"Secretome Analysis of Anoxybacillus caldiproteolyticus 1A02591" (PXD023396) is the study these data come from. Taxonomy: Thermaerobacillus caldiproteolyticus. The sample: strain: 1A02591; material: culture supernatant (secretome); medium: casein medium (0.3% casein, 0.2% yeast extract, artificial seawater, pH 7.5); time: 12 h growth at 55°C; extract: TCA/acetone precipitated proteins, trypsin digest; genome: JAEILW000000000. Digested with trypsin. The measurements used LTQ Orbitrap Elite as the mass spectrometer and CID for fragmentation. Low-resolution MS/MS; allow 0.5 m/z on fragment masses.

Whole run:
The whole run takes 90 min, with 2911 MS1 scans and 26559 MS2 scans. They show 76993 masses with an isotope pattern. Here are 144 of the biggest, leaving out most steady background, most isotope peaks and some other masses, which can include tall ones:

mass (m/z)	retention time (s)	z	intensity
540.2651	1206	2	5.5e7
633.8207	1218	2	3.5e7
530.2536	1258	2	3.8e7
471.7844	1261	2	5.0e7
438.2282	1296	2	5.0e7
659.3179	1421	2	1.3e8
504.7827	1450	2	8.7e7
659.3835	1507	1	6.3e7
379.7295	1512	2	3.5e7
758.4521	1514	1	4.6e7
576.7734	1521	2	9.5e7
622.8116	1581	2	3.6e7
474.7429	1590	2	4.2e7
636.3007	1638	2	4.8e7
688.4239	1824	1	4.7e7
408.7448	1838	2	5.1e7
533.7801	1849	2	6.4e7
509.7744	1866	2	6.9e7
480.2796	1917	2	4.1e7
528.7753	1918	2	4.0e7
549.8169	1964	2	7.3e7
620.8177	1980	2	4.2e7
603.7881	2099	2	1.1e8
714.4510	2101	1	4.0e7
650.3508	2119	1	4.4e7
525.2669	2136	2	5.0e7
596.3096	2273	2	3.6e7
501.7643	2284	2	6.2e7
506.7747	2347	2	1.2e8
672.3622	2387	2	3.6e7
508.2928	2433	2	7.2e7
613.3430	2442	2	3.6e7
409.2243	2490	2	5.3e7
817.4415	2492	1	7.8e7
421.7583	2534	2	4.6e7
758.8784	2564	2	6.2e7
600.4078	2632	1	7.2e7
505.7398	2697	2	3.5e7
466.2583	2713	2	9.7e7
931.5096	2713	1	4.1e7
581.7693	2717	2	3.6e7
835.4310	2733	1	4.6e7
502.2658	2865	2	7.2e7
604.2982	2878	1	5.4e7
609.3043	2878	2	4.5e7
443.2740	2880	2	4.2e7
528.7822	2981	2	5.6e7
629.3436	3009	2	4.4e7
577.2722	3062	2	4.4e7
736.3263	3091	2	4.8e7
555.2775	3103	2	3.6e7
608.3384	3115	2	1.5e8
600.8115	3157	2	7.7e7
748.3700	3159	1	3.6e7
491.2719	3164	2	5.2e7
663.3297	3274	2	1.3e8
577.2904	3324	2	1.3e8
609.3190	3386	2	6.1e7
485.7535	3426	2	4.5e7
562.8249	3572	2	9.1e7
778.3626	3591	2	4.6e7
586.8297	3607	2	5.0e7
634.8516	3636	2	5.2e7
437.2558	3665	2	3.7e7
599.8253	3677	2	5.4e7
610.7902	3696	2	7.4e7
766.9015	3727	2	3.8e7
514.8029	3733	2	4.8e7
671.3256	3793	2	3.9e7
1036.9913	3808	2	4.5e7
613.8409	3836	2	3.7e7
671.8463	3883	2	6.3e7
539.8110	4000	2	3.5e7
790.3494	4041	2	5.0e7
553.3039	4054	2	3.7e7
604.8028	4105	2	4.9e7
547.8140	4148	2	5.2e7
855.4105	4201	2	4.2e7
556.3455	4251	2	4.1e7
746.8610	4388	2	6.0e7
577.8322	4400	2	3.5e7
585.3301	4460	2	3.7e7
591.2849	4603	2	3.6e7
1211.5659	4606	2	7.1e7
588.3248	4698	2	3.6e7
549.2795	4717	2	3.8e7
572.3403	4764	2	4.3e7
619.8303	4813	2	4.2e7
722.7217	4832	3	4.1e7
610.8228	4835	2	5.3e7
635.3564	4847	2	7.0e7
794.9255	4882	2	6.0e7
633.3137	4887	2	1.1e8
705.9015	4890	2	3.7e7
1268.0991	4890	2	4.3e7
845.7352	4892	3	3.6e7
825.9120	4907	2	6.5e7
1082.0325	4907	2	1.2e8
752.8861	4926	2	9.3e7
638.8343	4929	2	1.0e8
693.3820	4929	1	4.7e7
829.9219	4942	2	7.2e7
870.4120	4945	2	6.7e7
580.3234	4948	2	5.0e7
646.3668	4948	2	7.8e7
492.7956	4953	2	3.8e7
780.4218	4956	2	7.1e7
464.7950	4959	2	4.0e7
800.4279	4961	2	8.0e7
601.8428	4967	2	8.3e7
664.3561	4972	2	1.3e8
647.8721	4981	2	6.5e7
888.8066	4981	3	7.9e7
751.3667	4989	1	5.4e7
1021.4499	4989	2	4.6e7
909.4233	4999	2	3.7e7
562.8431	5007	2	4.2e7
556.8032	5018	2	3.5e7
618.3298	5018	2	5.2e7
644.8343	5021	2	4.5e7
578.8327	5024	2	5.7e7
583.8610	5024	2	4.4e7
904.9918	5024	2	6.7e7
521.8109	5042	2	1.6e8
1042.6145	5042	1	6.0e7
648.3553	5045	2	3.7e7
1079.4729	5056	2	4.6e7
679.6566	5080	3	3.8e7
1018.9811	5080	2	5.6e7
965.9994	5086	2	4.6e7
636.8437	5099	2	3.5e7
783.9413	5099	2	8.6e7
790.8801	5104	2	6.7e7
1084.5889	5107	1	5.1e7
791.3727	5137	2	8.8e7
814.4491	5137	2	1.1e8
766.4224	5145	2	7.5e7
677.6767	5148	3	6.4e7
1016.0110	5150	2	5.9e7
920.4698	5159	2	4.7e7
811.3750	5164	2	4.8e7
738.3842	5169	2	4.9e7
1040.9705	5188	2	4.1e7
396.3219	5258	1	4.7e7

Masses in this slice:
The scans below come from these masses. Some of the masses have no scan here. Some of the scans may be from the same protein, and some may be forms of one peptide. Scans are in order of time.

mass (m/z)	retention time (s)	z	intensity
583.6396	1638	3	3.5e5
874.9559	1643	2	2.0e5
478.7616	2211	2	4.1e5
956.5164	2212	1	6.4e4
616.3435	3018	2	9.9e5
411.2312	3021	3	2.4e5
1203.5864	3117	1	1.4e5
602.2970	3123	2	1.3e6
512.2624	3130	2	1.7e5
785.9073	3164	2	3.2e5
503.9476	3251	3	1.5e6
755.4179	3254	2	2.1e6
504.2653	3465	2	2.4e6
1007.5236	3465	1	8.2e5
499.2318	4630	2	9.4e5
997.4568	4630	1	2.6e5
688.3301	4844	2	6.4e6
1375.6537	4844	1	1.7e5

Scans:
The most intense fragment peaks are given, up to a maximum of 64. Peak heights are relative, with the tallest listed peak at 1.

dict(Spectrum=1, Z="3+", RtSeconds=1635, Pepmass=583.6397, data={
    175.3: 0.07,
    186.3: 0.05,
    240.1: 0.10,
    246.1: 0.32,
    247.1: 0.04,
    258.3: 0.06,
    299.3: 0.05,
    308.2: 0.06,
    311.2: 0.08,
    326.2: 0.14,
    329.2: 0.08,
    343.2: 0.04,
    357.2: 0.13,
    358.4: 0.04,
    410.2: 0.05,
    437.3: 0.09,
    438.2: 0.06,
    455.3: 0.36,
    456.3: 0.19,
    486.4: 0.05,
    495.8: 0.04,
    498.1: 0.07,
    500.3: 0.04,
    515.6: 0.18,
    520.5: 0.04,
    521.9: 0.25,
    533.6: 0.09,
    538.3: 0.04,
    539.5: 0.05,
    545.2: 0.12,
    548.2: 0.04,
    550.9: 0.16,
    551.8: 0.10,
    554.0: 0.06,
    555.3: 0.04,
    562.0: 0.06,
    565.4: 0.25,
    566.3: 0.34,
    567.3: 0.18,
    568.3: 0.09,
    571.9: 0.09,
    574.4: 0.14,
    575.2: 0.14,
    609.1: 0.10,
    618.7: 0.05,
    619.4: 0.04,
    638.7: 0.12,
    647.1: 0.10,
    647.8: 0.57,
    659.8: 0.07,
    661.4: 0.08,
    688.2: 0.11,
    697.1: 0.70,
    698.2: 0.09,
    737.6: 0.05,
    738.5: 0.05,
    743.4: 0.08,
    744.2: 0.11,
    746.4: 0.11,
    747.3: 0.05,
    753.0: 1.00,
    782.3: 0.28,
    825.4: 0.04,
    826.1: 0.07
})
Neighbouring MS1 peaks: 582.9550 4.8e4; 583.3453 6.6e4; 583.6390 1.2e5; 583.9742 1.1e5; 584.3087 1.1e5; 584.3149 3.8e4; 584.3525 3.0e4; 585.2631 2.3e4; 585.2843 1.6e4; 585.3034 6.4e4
Peak annotations: 697.1 y13++, 647.8 y12++, 246.1 y2, 782.3 y15++, 521.9 y15+++, 550.9 y16+++, 357.2 b4, 746.4 y14++, 609.1 b12++, 240.1 b3-H2O, 661.4 y6, 175.3 y1, 258.3 b3, 343.2 y3-H2O, 358.4 b4 isotope, 825.4 y16++
Potential peptides: {"VSAVVGTHTHVQTADAR": "very strong, 99%"}
From: Metallophosphoesterase (HNR31_003386, A0A7V9Z9P2, Thermaerobacillus caldiproteolyticus)

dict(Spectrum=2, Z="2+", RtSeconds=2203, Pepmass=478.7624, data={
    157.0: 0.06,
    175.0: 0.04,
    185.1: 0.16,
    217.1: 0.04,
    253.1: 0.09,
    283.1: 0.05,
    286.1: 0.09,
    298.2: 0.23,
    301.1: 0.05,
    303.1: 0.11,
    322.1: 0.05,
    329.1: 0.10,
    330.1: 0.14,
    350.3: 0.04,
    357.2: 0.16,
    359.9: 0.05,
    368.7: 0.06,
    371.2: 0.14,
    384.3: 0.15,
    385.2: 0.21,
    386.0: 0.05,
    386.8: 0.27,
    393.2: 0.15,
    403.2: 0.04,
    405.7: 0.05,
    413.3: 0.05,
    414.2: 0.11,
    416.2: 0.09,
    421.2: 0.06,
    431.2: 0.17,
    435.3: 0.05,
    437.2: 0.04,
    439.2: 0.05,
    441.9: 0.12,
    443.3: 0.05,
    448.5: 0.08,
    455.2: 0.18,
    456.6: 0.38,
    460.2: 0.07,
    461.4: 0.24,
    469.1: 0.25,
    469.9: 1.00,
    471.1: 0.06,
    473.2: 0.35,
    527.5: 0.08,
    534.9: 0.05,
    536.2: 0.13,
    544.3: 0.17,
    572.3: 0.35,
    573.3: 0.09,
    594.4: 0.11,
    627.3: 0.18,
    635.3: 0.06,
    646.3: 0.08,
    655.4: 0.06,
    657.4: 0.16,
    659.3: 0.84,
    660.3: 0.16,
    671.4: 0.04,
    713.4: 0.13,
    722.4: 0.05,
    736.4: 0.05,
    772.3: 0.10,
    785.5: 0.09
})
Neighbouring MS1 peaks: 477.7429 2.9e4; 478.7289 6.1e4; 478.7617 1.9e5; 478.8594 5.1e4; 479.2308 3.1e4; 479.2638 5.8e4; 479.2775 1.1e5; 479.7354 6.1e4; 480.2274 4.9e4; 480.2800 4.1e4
Peak annotations: 469.9 precursor-H2O++, 572.3 y6, 473.2 y5, 385.2 b4, 455.2 y5-H2O, 357.2 a4, 329.1 y3, 573.3 y6 isotope, 416.2 y4, 286.1 b3, 157.0 y1-H2O, 386.0 b4 isotope, 671.4 y7, 175.0 y1
Potential peptides: {"IGDVVGSPGR": "very strong, 99%"}
From: Metallophosphoesterase (HNR31_003386, A0A7V9Z9P2, Thermaerobacillus caldiproteolyticus)

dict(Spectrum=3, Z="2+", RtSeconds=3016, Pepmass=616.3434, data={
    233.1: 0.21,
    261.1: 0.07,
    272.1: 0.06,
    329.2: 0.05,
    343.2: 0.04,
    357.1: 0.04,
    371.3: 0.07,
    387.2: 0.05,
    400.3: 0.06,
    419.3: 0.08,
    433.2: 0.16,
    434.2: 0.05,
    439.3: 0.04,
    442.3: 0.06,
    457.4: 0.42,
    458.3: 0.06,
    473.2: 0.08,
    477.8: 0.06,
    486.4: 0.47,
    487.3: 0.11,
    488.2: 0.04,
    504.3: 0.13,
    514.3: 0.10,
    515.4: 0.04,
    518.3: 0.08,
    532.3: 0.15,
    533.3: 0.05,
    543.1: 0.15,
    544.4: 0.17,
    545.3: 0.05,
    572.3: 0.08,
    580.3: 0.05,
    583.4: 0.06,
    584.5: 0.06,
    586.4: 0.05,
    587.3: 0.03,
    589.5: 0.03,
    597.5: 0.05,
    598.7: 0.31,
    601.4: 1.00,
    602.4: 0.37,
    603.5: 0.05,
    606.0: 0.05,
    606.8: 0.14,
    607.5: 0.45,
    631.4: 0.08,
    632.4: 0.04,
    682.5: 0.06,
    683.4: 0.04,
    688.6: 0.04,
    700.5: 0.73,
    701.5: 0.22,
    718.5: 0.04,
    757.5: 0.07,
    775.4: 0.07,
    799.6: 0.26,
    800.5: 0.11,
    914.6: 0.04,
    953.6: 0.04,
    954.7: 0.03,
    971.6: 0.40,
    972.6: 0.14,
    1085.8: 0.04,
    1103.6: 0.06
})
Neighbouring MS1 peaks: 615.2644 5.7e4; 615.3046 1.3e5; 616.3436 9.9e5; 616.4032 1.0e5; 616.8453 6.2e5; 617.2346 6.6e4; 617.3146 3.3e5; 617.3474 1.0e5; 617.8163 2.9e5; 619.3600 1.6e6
Peak annotations: 601.4 y6, 700.5 y7, 486.4 y10++, 607.5 precursor-H2O++, 457.4 y4, 971.6 y10, 602.4 y6 isotope, 799.6 y8, 701.5 y7 isotope, 233.1 a2, 544.4 y5, 433.2 b4, 532.3 b5, 543.1 y11++, 972.6 y10 isotope, 504.3 a5, 800.5 y8 isotope, 514.3 b5-H2O, 631.4 b6, 775.4 b8, 261.1 b2, 757.5 b8-H2O, 583.4 y6-H2O, 458.3 y4 isotope, 400.3 y8++, 682.5 y7-H2O, 545.3 y5 isotope, 434.2 b4 isotope, 533.3 b5 isotope, 953.6 y10-H2O, 439.3 y4-H2O, 914.6 y9, 343.2 y3-NH3, 632.4 b6 isotope, 515.4 b5-H2O isotope
Potential peptides: {"FIGDVVGSPGRK": "very strong, 99%"}
From: Metallophosphoesterase (HNR31_003386, A0A7V9Z9P2, Thermaerobacillus caldiproteolyticus)

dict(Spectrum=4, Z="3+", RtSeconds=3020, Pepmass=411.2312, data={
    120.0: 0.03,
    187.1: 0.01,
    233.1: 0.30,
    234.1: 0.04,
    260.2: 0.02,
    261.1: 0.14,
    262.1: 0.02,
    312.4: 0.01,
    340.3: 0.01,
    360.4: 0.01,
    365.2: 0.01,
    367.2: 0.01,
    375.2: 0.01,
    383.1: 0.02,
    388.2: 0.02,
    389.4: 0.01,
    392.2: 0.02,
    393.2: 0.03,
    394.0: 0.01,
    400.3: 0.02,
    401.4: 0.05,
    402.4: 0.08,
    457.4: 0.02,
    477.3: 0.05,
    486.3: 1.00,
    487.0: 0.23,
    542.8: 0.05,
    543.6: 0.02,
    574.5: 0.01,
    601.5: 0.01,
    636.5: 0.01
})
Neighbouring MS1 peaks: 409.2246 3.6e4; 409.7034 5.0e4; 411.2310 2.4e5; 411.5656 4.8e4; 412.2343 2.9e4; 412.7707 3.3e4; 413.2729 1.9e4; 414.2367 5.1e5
Same neutral mass as scan 3, at another charge and at about the same time. Recurring here: scan 3's b2, y4, y10++ and y11++.
Peak annotations: 486.3 y10++, 233.1 a2, 261.1 b2, 542.8 y11++, 477.3 y10-H2O++, 457.4 y4
Potential peptides: {"FIGDVVGSPGRK": "very strong, 99%"}
From: Metallophosphoesterase (HNR31_003386, A0A7V9Z9P2, Thermaerobacillus caldiproteolyticus)

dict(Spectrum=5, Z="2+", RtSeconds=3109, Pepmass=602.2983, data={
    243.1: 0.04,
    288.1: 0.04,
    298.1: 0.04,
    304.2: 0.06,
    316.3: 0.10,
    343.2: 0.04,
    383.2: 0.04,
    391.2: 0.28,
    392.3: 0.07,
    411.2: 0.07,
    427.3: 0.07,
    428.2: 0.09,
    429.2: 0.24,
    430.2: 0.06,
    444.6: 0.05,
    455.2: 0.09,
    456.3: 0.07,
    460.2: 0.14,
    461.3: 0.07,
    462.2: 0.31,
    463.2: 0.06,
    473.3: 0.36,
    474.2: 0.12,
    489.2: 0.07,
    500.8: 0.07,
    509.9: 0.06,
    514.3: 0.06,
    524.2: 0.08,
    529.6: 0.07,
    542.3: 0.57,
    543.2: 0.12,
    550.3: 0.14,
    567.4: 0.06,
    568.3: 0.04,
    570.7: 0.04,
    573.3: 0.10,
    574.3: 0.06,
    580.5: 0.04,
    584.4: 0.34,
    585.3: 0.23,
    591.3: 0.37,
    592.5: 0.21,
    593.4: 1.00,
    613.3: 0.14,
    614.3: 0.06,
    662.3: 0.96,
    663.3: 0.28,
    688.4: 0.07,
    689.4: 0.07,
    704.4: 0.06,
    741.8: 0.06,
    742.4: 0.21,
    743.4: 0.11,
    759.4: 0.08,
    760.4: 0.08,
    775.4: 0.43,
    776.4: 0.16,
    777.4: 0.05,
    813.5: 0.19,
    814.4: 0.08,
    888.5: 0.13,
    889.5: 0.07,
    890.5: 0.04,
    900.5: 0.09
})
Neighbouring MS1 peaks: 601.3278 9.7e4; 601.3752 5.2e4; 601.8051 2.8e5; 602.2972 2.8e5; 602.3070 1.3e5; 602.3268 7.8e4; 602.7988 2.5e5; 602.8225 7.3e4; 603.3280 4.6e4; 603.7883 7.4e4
Peak annotations: 593.4 precursor-H2O++, 662.3 y6, 542.3 b5, 775.4 y7, 591.3 y5, 462.2 y4, 663.3 y6 isotope, 391.2 y3, 429.2 b4, 742.4 b7, 813.5 b8, 776.4 y7 isotope, 613.3 b6, 888.5 y8, 543.2 b5 isotope, 743.4 b7 isotope, 316.3 b3, 573.3 y5-H2O, 900.5 b9, 524.2 b5-H2O, 814.4 b8 isotope, 392.3 y3 isotope, 889.5 y8 isotope, 411.2 b4-H2O, 463.2 y4 isotope, 304.2 y2, 514.3 a5, 614.3 b6 isotope, 430.2 b4 isotope, 298.1 b3-H2O, 288.1 a3
Potential peptides: {"ADELIAEASER": "very strong, 99%"}
From: Metallophosphoesterase (HNR31_003386, A0A7V9Z9P2, Thermaerobacillus caldiproteolyticus)

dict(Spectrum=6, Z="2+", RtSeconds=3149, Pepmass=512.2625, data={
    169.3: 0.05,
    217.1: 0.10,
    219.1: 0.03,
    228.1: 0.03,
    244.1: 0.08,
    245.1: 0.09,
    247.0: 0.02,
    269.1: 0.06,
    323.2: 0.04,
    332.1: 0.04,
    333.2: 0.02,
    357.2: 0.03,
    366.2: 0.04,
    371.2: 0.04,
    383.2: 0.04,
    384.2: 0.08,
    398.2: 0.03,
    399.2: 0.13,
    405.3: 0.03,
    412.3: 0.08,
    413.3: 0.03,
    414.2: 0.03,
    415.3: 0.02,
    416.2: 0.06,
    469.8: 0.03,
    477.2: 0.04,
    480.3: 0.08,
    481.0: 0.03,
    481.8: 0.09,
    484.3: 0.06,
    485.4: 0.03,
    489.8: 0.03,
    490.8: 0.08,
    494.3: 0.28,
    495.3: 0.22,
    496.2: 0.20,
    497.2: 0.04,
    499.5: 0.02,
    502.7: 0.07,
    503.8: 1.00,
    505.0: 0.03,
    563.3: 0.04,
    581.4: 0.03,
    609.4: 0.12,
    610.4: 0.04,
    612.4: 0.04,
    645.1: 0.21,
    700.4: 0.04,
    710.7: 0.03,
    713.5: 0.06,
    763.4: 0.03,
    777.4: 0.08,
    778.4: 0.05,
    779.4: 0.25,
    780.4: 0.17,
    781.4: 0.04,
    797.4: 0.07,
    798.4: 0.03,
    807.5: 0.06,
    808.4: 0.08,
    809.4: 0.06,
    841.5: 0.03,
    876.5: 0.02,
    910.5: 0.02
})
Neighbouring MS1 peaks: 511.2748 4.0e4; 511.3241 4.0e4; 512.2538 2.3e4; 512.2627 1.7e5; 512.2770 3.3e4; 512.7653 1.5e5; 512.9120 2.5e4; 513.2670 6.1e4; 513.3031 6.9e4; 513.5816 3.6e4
Peak annotations: 777.4 y6, 244.1 y2, 778.4 y6 isotope, 219.1 a2, 357.2 y3, 876.5 y7, 247.0 b2
Potential peptides: {"M(+15.99)VEQYLPK": "strong, 90%"}
From: Metallophosphoesterase (HNR31_003386, A0A7V9Z9P2, Thermaerobacillus caldiproteolyticus)

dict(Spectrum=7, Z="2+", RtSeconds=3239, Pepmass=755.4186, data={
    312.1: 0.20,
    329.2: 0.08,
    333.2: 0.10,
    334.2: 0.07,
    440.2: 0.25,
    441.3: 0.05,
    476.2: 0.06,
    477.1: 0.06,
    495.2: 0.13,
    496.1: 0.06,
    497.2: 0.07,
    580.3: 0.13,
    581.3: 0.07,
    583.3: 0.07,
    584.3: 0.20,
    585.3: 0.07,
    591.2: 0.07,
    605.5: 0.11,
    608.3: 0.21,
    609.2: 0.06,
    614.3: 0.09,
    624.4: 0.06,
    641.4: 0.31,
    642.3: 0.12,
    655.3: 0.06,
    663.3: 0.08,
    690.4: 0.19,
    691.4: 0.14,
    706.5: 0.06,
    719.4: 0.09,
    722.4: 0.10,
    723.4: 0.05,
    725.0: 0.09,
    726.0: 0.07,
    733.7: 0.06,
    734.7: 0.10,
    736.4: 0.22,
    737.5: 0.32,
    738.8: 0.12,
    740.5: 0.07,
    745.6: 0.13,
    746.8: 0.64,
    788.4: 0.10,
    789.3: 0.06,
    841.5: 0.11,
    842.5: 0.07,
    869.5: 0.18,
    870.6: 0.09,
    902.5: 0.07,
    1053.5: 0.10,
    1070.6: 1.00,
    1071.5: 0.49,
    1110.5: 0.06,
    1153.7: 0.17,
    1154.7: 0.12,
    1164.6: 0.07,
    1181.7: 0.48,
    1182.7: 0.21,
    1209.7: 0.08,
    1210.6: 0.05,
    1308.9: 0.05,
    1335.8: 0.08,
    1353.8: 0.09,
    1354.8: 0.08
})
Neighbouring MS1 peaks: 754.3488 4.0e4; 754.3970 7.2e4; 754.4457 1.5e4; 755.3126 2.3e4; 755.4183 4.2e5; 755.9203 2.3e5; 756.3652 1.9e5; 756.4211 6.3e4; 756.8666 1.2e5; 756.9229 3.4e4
Peak annotations: 1070.6 y11, 746.8 precursor-H2O++, 1071.5 y11 isotope, 1181.7 b12, 641.4 y7, 440.2 b4, 1182.7 b12 isotope, 608.3 b6, 312.1 y3-NH3 or y7-H2O++, 869.5 b8, 1153.7 a12, 580.3 a6, 642.3 y7 isotope, 841.5 a8, 1053.5 b10 or y11-NH3, 788.4 y8, 722.4 b7, 614.3 y12++, 870.6 b8 isotope, 663.3 y13++, 1335.8 b14, 329.2 y3, 902.5 y9, 1164.6 b12-NH3, 1110.5 b11, 624.4 y7-NH3, 609.2 b6 isotope, 789.3 y8 isotope, 723.4 b7 isotope, 441.3 b4 isotope
Potential peptides: {"ALVRPANFPSGAPGR": "very strong, 99%"}
From: Metallophosphoesterase (HNR31_003386, A0A7V9Z9P2, Thermaerobacillus caldiproteolyticus)

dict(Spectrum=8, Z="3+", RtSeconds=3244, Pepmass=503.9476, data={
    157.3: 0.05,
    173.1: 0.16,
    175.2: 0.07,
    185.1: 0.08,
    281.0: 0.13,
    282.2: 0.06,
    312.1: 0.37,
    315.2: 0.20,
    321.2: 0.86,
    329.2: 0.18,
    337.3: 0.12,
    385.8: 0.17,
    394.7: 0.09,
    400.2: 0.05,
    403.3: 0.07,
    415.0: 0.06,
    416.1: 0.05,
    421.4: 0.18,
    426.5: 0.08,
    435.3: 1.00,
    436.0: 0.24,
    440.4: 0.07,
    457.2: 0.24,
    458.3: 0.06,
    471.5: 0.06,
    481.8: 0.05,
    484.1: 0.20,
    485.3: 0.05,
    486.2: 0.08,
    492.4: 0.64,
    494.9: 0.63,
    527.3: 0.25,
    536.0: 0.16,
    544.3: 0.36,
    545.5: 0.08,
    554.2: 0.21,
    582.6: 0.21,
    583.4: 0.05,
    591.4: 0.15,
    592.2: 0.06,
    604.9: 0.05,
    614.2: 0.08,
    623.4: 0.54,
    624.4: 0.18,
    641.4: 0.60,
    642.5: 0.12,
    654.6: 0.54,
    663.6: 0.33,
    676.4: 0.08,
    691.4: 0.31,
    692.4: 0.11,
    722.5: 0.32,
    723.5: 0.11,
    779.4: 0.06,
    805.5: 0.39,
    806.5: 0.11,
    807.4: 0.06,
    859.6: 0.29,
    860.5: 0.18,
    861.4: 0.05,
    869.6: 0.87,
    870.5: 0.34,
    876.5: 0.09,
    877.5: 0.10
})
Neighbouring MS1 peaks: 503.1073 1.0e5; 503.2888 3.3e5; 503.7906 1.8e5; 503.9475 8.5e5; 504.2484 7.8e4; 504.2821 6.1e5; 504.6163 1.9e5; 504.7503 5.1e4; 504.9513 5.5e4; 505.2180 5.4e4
The same neutral mass as scan 7, at another charge and at about the same time. The peaks in common include scan 7's b4, b7, b8, y3, y7 and y13++.
Peak annotations: 435.3 b8++, 869.6 b8, 321.2 y7++, 641.4 y7, 312.1 y3-NH3 or y7-H2O++, 544.3 y6, 870.5 b8 isotope, 663.6 y13++, 722.5 b7, 457.2 y5, 484.1 b9++, 329.2 y3, 385.8 y8-H2O++, 536.0 y11++, 591.4 b12++ or b6-NH3, 642.5 y7 isotope, 723.5 b7 isotope, 394.7 y8++, 185.1 b2, 175.2 y1, 440.4 b4, 458.3 y5 isotope, 604.9 y12-H2O++, 400.2 y4
Potential peptides: {"ALVRPANFPSGAPGR": "very strong, 99%"}
From: Metallophosphoesterase (HNR31_003386, A0A7V9Z9P2, Thermaerobacillus caldiproteolyticus)

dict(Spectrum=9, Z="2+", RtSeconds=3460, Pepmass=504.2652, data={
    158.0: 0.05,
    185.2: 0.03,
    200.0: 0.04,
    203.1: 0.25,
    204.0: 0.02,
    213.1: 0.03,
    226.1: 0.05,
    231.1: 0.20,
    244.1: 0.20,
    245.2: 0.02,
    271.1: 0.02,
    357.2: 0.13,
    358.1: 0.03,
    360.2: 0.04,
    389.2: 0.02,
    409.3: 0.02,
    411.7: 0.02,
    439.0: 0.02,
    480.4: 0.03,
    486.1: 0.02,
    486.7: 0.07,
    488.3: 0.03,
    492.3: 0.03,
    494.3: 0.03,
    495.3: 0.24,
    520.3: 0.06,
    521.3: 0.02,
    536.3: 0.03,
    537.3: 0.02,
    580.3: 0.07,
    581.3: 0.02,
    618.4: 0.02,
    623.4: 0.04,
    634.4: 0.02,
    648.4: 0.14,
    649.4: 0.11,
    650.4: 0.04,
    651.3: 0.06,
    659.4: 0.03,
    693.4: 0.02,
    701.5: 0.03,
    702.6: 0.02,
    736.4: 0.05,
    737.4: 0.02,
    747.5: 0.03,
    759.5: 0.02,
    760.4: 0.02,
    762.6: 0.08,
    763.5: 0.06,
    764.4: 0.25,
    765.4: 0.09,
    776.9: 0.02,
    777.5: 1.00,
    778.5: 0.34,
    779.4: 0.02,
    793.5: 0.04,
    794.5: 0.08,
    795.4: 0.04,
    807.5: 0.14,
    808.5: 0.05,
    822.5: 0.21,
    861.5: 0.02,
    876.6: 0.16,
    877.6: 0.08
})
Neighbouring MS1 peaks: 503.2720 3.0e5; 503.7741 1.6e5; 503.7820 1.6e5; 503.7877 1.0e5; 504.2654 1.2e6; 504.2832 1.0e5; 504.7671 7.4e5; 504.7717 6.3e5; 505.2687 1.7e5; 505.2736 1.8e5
Relative to scan 6, the neutral mass is about 15.99 Da lighter. Shared peaks include that scan's y2, y3, y6 and y7. Moved by the same mass: scan 6's b2 to 231.1.
Peak annotations: 777.5 y6, 778.5 y6 isotope, 764.4 b6, 203.1 a2, 495.3 precursor-H2O++, 244.1 y2, 231.1 b2, 876.6 y7, 648.4 y5, 357.2 y3, 765.4 b6 isotope, 877.6 y7 isotope, 651.3 b5, 520.3 y4, 736.4 a6, 360.2 b3, 623.4 a5, 747.5 b6-NH3, 488.3 b4, 358.1 y3 isotope, 213.1 b2-H2O, 861.5 b7, 521.3 y4 isotope
Potential peptides: {"MVEQYLPK": "very strong, 99%"}
From: Metallophosphoesterase (HNR31_003386, A0A7V9Z9P2, Thermaerobacillus caldiproteolyticus)

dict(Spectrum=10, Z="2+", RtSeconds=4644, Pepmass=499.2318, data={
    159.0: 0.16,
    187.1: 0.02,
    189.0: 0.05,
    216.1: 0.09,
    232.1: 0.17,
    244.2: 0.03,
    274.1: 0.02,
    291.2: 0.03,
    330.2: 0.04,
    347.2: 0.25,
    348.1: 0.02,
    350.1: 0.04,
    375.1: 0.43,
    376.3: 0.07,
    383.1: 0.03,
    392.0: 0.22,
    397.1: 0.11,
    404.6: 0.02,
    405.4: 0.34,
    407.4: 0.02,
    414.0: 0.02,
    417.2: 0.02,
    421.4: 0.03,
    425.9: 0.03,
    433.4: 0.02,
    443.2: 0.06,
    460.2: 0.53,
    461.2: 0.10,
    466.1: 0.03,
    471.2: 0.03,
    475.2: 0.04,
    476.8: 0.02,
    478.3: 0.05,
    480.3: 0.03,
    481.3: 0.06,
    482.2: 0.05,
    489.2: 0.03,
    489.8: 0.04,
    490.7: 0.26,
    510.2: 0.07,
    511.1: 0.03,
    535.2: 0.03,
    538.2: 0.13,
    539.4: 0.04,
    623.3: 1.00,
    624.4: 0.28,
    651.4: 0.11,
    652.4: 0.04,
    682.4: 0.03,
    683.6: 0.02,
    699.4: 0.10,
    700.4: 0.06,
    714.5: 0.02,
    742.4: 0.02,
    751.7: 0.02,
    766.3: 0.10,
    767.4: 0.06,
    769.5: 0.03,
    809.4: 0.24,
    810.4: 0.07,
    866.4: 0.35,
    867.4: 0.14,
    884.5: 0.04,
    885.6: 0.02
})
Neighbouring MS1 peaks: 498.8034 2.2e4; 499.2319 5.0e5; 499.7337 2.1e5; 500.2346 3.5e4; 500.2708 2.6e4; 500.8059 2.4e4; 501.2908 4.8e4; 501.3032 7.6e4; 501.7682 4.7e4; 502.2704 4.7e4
Peak annotations: 623.3 y5, 460.2 y4, 375.1 b3, 866.4 y7, 405.4 y6++, 624.4 y5 isotope, 347.2 y3 or a3, 809.4 y6, 232.1 y2, 159.0 imm W, 867.4 y7 isotope, 538.2 b4, 651.4 b5, 461.2 y4 isotope, 766.3 b6, 810.4 y6 isotope, 510.2 a4, 376.3 b3 isotope, 767.4 b6 isotope, 443.2 y4-NH3, 330.2 y3-NH3, 652.4 b5 isotope, 539.4 b4 isotope
Potential peptides: {"MGWYLDGR": "very strong, 99%"}
From: Metallophosphoesterase (HNR31_003386, A0A7V9Z9P2, Thermaerobacillus caldiproteolyticus)

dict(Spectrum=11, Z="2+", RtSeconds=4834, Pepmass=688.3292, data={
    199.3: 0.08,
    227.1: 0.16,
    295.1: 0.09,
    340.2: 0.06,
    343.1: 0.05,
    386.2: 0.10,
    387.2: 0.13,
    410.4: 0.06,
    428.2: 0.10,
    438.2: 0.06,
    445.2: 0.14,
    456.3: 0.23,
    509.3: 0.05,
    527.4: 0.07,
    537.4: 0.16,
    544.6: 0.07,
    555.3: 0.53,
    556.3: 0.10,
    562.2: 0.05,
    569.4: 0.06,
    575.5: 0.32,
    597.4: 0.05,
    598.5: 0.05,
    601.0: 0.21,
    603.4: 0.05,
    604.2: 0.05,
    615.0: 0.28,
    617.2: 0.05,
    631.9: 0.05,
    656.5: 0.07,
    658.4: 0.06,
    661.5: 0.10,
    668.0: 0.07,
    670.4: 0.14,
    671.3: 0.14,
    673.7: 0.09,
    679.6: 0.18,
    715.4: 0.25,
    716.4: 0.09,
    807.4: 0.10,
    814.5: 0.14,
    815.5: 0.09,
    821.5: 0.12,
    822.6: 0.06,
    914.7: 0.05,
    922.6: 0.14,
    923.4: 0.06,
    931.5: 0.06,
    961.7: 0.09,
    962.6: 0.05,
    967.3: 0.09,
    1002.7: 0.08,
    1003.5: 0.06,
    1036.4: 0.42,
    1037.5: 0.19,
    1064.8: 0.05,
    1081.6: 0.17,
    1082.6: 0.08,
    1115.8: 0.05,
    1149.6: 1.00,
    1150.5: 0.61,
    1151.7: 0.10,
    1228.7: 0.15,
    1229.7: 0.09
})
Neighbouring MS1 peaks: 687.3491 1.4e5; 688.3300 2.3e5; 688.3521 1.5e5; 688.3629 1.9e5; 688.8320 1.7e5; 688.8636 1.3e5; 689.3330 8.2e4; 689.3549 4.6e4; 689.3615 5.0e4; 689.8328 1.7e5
Peak annotations: 1149.6 y9, 1150.5 y9 isotope, 555.3 y4, 1036.4 y8, 575.5 y9++, 615.0 b10++, 1037.5 y8 isotope, 679.6 precursor-H2O++, 1081.6 b9, 227.1 b2, 537.4 y4-H2O, 1228.7 b10, 922.6 y7, 821.5 b7, 807.4 y6, 556.3 y4 isotope, 1229.7 b10 isotope, 295.1 y2, 199.3 a2, 1082.6 b9 isotope, 656.5 a6, 822.6 b7 isotope, 340.2 b3, 569.4 b5, 923.4 y7 isotope, 631.9 y10++
Potential peptides: {"IIINDDHPYFE": "very strong, 99%"}
From: Metallophosphoesterase (HNR31_003386, A0A7V9Z9P2, Thermaerobacillus caldiproteolyticus)

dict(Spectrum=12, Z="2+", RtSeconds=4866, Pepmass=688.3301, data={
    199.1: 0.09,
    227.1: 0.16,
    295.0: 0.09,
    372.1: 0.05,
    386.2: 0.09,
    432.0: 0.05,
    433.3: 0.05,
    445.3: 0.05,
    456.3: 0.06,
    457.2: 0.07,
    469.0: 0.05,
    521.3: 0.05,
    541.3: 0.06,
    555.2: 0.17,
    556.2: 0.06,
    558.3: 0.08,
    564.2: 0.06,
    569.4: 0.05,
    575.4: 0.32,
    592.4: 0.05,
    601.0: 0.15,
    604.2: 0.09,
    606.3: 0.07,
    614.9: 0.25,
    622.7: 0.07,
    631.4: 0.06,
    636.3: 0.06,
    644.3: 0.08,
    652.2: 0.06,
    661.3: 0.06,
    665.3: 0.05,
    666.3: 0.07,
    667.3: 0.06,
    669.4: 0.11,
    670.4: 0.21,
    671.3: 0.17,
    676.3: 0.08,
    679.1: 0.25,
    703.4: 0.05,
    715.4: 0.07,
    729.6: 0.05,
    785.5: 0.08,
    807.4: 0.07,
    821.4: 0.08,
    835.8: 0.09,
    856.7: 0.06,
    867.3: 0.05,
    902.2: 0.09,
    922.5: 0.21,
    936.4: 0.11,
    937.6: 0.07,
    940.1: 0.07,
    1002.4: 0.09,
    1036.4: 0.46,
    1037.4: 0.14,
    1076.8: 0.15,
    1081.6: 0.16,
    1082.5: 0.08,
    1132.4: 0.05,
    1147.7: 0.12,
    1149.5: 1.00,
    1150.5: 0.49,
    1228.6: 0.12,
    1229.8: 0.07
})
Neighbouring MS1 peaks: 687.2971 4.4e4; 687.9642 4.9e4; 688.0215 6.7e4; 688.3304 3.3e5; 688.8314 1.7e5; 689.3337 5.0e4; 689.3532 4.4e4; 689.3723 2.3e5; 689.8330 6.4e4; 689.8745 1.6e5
Same precursor as scan 11. The peaks in common include that scan's b10++, y2, y4, y6, y7, y8, y9 and y9++.
Peak annotations: 1149.5 y9, 1150.5 y9 isotope, 1036.4 y8, 575.4 y9++, 679.1 precursor-H2O++, 614.9 b10++, 922.5 y7, 555.2 y4, 1081.6 b9, 227.1 b2, 1037.4 y8 isotope, 1228.6 b10, 295.0 y2, 199.1 a2, 1082.5 b9 isotope, 821.4 b7, 1229.8 b10 isotope, 666.3 b6-H2O, 807.4 y6, 556.2 y4 isotope, 1132.4 y9-NH3, 569.4 b5
Potential peptides: {"IIINDDHPYFE": "very strong, 99%"}
From: Metallophosphoesterase (HNR31_003386, A0A7V9Z9P2, Thermaerobacillus caldiproteolyticus)

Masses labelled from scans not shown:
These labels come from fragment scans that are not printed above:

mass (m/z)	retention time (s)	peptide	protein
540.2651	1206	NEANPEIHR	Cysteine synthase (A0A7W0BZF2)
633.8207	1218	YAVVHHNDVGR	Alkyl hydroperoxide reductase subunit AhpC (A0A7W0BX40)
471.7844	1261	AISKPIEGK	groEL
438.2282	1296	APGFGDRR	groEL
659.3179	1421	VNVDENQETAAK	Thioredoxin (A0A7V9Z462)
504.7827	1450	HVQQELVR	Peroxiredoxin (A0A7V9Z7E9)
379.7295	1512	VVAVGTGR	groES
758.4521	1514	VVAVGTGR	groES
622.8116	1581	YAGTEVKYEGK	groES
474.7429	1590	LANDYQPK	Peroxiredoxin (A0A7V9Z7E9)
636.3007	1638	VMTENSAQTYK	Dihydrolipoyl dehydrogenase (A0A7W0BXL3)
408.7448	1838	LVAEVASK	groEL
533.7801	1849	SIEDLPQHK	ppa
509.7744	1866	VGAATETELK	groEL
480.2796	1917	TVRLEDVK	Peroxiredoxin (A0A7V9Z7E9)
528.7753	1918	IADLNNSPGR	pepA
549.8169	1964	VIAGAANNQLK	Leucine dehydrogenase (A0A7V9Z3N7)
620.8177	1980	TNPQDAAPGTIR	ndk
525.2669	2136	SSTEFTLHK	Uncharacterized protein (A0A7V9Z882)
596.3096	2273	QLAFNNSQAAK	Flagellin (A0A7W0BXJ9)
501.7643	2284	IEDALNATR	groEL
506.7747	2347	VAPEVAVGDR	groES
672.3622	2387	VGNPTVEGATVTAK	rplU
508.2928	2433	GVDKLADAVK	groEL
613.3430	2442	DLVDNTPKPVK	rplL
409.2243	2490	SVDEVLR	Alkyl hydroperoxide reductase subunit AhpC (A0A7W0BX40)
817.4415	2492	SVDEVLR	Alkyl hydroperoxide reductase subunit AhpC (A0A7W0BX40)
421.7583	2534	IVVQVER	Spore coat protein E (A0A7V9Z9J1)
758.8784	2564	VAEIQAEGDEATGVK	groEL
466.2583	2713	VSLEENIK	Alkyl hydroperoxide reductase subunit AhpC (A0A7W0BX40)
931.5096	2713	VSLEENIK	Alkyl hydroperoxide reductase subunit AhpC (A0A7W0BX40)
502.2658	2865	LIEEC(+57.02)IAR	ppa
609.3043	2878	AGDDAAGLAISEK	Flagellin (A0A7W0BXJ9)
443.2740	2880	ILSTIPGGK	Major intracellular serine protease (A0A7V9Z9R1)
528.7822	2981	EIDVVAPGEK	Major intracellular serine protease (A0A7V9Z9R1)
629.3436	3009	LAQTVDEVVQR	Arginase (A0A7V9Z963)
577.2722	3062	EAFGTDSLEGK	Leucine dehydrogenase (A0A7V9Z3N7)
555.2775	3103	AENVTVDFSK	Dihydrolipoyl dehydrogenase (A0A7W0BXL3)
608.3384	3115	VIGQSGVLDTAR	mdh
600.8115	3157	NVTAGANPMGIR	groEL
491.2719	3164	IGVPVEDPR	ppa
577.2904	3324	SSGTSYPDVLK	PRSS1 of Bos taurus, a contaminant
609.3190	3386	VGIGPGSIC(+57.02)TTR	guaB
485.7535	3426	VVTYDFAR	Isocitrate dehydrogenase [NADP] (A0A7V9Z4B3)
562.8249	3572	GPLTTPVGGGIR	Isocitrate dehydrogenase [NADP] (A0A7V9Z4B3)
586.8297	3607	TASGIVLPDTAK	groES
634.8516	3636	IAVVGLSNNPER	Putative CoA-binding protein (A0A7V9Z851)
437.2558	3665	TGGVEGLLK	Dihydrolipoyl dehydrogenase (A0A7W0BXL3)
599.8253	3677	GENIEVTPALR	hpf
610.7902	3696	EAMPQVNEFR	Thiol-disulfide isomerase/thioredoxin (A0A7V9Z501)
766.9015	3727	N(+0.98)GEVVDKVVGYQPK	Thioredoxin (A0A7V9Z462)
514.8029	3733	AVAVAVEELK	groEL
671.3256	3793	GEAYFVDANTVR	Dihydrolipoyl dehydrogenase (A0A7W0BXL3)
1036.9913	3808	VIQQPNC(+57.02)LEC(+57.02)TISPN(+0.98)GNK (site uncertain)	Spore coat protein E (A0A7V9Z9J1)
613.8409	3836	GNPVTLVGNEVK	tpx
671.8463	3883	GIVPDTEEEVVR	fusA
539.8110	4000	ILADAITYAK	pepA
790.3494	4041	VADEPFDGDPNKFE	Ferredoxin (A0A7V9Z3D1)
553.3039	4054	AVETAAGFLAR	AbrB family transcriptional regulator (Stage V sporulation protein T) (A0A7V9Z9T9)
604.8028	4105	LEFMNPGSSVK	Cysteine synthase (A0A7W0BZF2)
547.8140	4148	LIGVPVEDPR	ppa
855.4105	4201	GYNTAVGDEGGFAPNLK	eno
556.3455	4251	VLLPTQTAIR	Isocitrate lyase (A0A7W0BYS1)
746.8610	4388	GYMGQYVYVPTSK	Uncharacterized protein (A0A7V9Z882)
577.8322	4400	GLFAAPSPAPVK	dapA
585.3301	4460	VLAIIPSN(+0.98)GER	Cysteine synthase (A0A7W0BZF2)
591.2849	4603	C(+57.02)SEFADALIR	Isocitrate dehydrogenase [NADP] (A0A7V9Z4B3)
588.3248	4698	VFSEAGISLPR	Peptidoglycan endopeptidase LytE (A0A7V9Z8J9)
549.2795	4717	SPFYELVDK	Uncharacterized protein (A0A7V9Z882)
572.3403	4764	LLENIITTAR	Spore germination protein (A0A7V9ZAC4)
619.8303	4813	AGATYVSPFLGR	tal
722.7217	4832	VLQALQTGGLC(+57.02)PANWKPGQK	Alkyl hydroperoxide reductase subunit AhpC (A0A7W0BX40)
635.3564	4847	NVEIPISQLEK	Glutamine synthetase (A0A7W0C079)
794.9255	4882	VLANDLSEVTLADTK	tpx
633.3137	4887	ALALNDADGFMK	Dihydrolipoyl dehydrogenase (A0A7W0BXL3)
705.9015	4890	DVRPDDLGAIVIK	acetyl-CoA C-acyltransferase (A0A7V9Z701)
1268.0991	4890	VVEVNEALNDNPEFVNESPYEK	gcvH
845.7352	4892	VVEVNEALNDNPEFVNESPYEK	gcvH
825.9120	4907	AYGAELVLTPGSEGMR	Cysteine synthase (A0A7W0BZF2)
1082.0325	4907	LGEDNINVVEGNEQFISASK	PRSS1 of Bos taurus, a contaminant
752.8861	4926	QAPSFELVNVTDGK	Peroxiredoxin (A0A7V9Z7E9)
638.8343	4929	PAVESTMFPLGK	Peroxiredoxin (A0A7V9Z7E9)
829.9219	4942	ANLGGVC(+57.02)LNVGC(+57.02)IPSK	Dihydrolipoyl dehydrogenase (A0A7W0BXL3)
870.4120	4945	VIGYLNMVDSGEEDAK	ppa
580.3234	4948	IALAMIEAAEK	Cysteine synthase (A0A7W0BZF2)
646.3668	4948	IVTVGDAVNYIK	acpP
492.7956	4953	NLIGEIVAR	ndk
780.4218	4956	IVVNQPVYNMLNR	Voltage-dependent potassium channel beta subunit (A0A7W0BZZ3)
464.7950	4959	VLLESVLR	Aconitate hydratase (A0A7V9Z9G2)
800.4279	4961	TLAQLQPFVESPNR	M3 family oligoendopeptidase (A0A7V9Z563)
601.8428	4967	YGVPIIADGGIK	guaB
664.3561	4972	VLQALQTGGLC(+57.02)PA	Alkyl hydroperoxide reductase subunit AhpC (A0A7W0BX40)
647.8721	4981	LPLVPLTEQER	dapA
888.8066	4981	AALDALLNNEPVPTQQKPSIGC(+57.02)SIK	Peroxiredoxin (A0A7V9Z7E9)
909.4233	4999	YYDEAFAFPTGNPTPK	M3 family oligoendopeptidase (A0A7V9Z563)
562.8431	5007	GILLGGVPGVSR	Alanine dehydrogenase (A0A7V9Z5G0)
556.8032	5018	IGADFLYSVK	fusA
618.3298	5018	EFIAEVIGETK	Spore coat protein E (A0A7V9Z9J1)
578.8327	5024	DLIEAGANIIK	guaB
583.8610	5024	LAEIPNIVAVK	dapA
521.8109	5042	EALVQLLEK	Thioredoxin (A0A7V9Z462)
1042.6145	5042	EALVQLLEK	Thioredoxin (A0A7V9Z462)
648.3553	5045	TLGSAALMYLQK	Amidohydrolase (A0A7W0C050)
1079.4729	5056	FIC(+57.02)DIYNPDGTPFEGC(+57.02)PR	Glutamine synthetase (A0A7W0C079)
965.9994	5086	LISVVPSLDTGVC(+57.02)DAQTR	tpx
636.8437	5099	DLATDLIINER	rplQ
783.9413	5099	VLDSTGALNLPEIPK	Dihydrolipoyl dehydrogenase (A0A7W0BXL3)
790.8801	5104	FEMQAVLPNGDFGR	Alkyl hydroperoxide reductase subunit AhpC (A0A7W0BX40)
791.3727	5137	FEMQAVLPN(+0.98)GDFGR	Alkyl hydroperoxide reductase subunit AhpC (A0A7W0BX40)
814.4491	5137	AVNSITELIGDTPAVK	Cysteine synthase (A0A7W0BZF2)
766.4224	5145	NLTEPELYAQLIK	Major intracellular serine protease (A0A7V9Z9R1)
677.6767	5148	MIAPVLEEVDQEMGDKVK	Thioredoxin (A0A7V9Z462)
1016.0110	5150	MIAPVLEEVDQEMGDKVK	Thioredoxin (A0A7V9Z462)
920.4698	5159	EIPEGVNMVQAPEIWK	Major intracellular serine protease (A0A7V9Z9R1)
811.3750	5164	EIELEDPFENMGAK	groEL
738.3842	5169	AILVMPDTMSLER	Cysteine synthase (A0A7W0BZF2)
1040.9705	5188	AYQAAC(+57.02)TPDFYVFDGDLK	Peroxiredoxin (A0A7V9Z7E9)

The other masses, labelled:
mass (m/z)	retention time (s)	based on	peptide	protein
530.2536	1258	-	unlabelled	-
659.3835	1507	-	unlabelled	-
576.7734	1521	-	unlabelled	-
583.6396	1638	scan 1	VSAVVGTHTHVQTADAR	Metallophosphoesterase (A0A7V9Z9P2)
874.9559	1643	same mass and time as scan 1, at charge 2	VSAVVGTHTHVQTADAR	Metallophosphoesterase (A0A7V9Z9P2)
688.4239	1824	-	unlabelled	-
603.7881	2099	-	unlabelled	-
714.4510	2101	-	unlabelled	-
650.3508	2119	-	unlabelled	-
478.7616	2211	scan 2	IGDVVGSPGR	Metallophosphoesterase (A0A7V9Z9P2)
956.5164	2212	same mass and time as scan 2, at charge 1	IGDVVGSPGR	Metallophosphoesterase (A0A7V9Z9P2)
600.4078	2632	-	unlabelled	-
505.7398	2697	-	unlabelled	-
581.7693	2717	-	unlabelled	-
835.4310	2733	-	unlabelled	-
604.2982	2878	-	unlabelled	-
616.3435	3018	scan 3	FIGDVVGSPGRK	Metallophosphoesterase (A0A7V9Z9P2)
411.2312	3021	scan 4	FIGDVVGSPGRK	Metallophosphoesterase (A0A7V9Z9P2)
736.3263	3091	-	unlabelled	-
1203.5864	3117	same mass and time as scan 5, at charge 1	ADELIAEASER	Metallophosphoesterase (A0A7V9Z9P2)
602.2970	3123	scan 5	ADELIAEASER	Metallophosphoesterase (A0A7V9Z9P2)
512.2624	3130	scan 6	M(+15.99)VEQYLPK	Metallophosphoesterase (A0A7V9Z9P2)
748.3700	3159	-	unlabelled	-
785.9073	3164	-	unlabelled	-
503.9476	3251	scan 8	ALVRPANFPSGAPGR	Metallophosphoesterase (A0A7V9Z9P2)
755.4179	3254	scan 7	ALVRPANFPSGAPGR	Metallophosphoesterase (A0A7V9Z9P2)
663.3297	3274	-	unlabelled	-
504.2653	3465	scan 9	MVEQYLPK	Metallophosphoesterase (A0A7V9Z9P2)
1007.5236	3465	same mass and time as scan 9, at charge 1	MVEQYLPK	Metallophosphoesterase (A0A7V9Z9P2)
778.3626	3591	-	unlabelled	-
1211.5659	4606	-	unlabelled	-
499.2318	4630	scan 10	MGWYLDGR	Metallophosphoesterase (A0A7V9Z9P2)
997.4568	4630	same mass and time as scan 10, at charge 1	MGWYLDGR	Metallophosphoesterase (A0A7V9Z9P2)
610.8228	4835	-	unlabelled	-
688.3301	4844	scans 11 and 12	IIINDDHPYFE	Metallophosphoesterase (A0A7V9Z9P2)
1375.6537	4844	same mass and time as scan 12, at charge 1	IIINDDHPYFE	Metallophosphoesterase (A0A7V9Z9P2)
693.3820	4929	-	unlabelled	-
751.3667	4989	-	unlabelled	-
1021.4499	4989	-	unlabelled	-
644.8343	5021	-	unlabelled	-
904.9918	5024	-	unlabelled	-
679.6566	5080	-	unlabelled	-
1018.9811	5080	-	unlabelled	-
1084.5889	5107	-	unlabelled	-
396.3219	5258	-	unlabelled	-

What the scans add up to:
- Scans 1, 2, 3, 4, 5, 6, 7, 8, 9, 10, 11 and 12: 8 peptides of Metallophosphoesterase (HNR31_003386, A0A7V9Z9P2, Thermaerobacillus caldiproteolyticus). These scans cover residues 5-24, 84-98, 131-141, 160-184 and 254-264 of its 264 residues.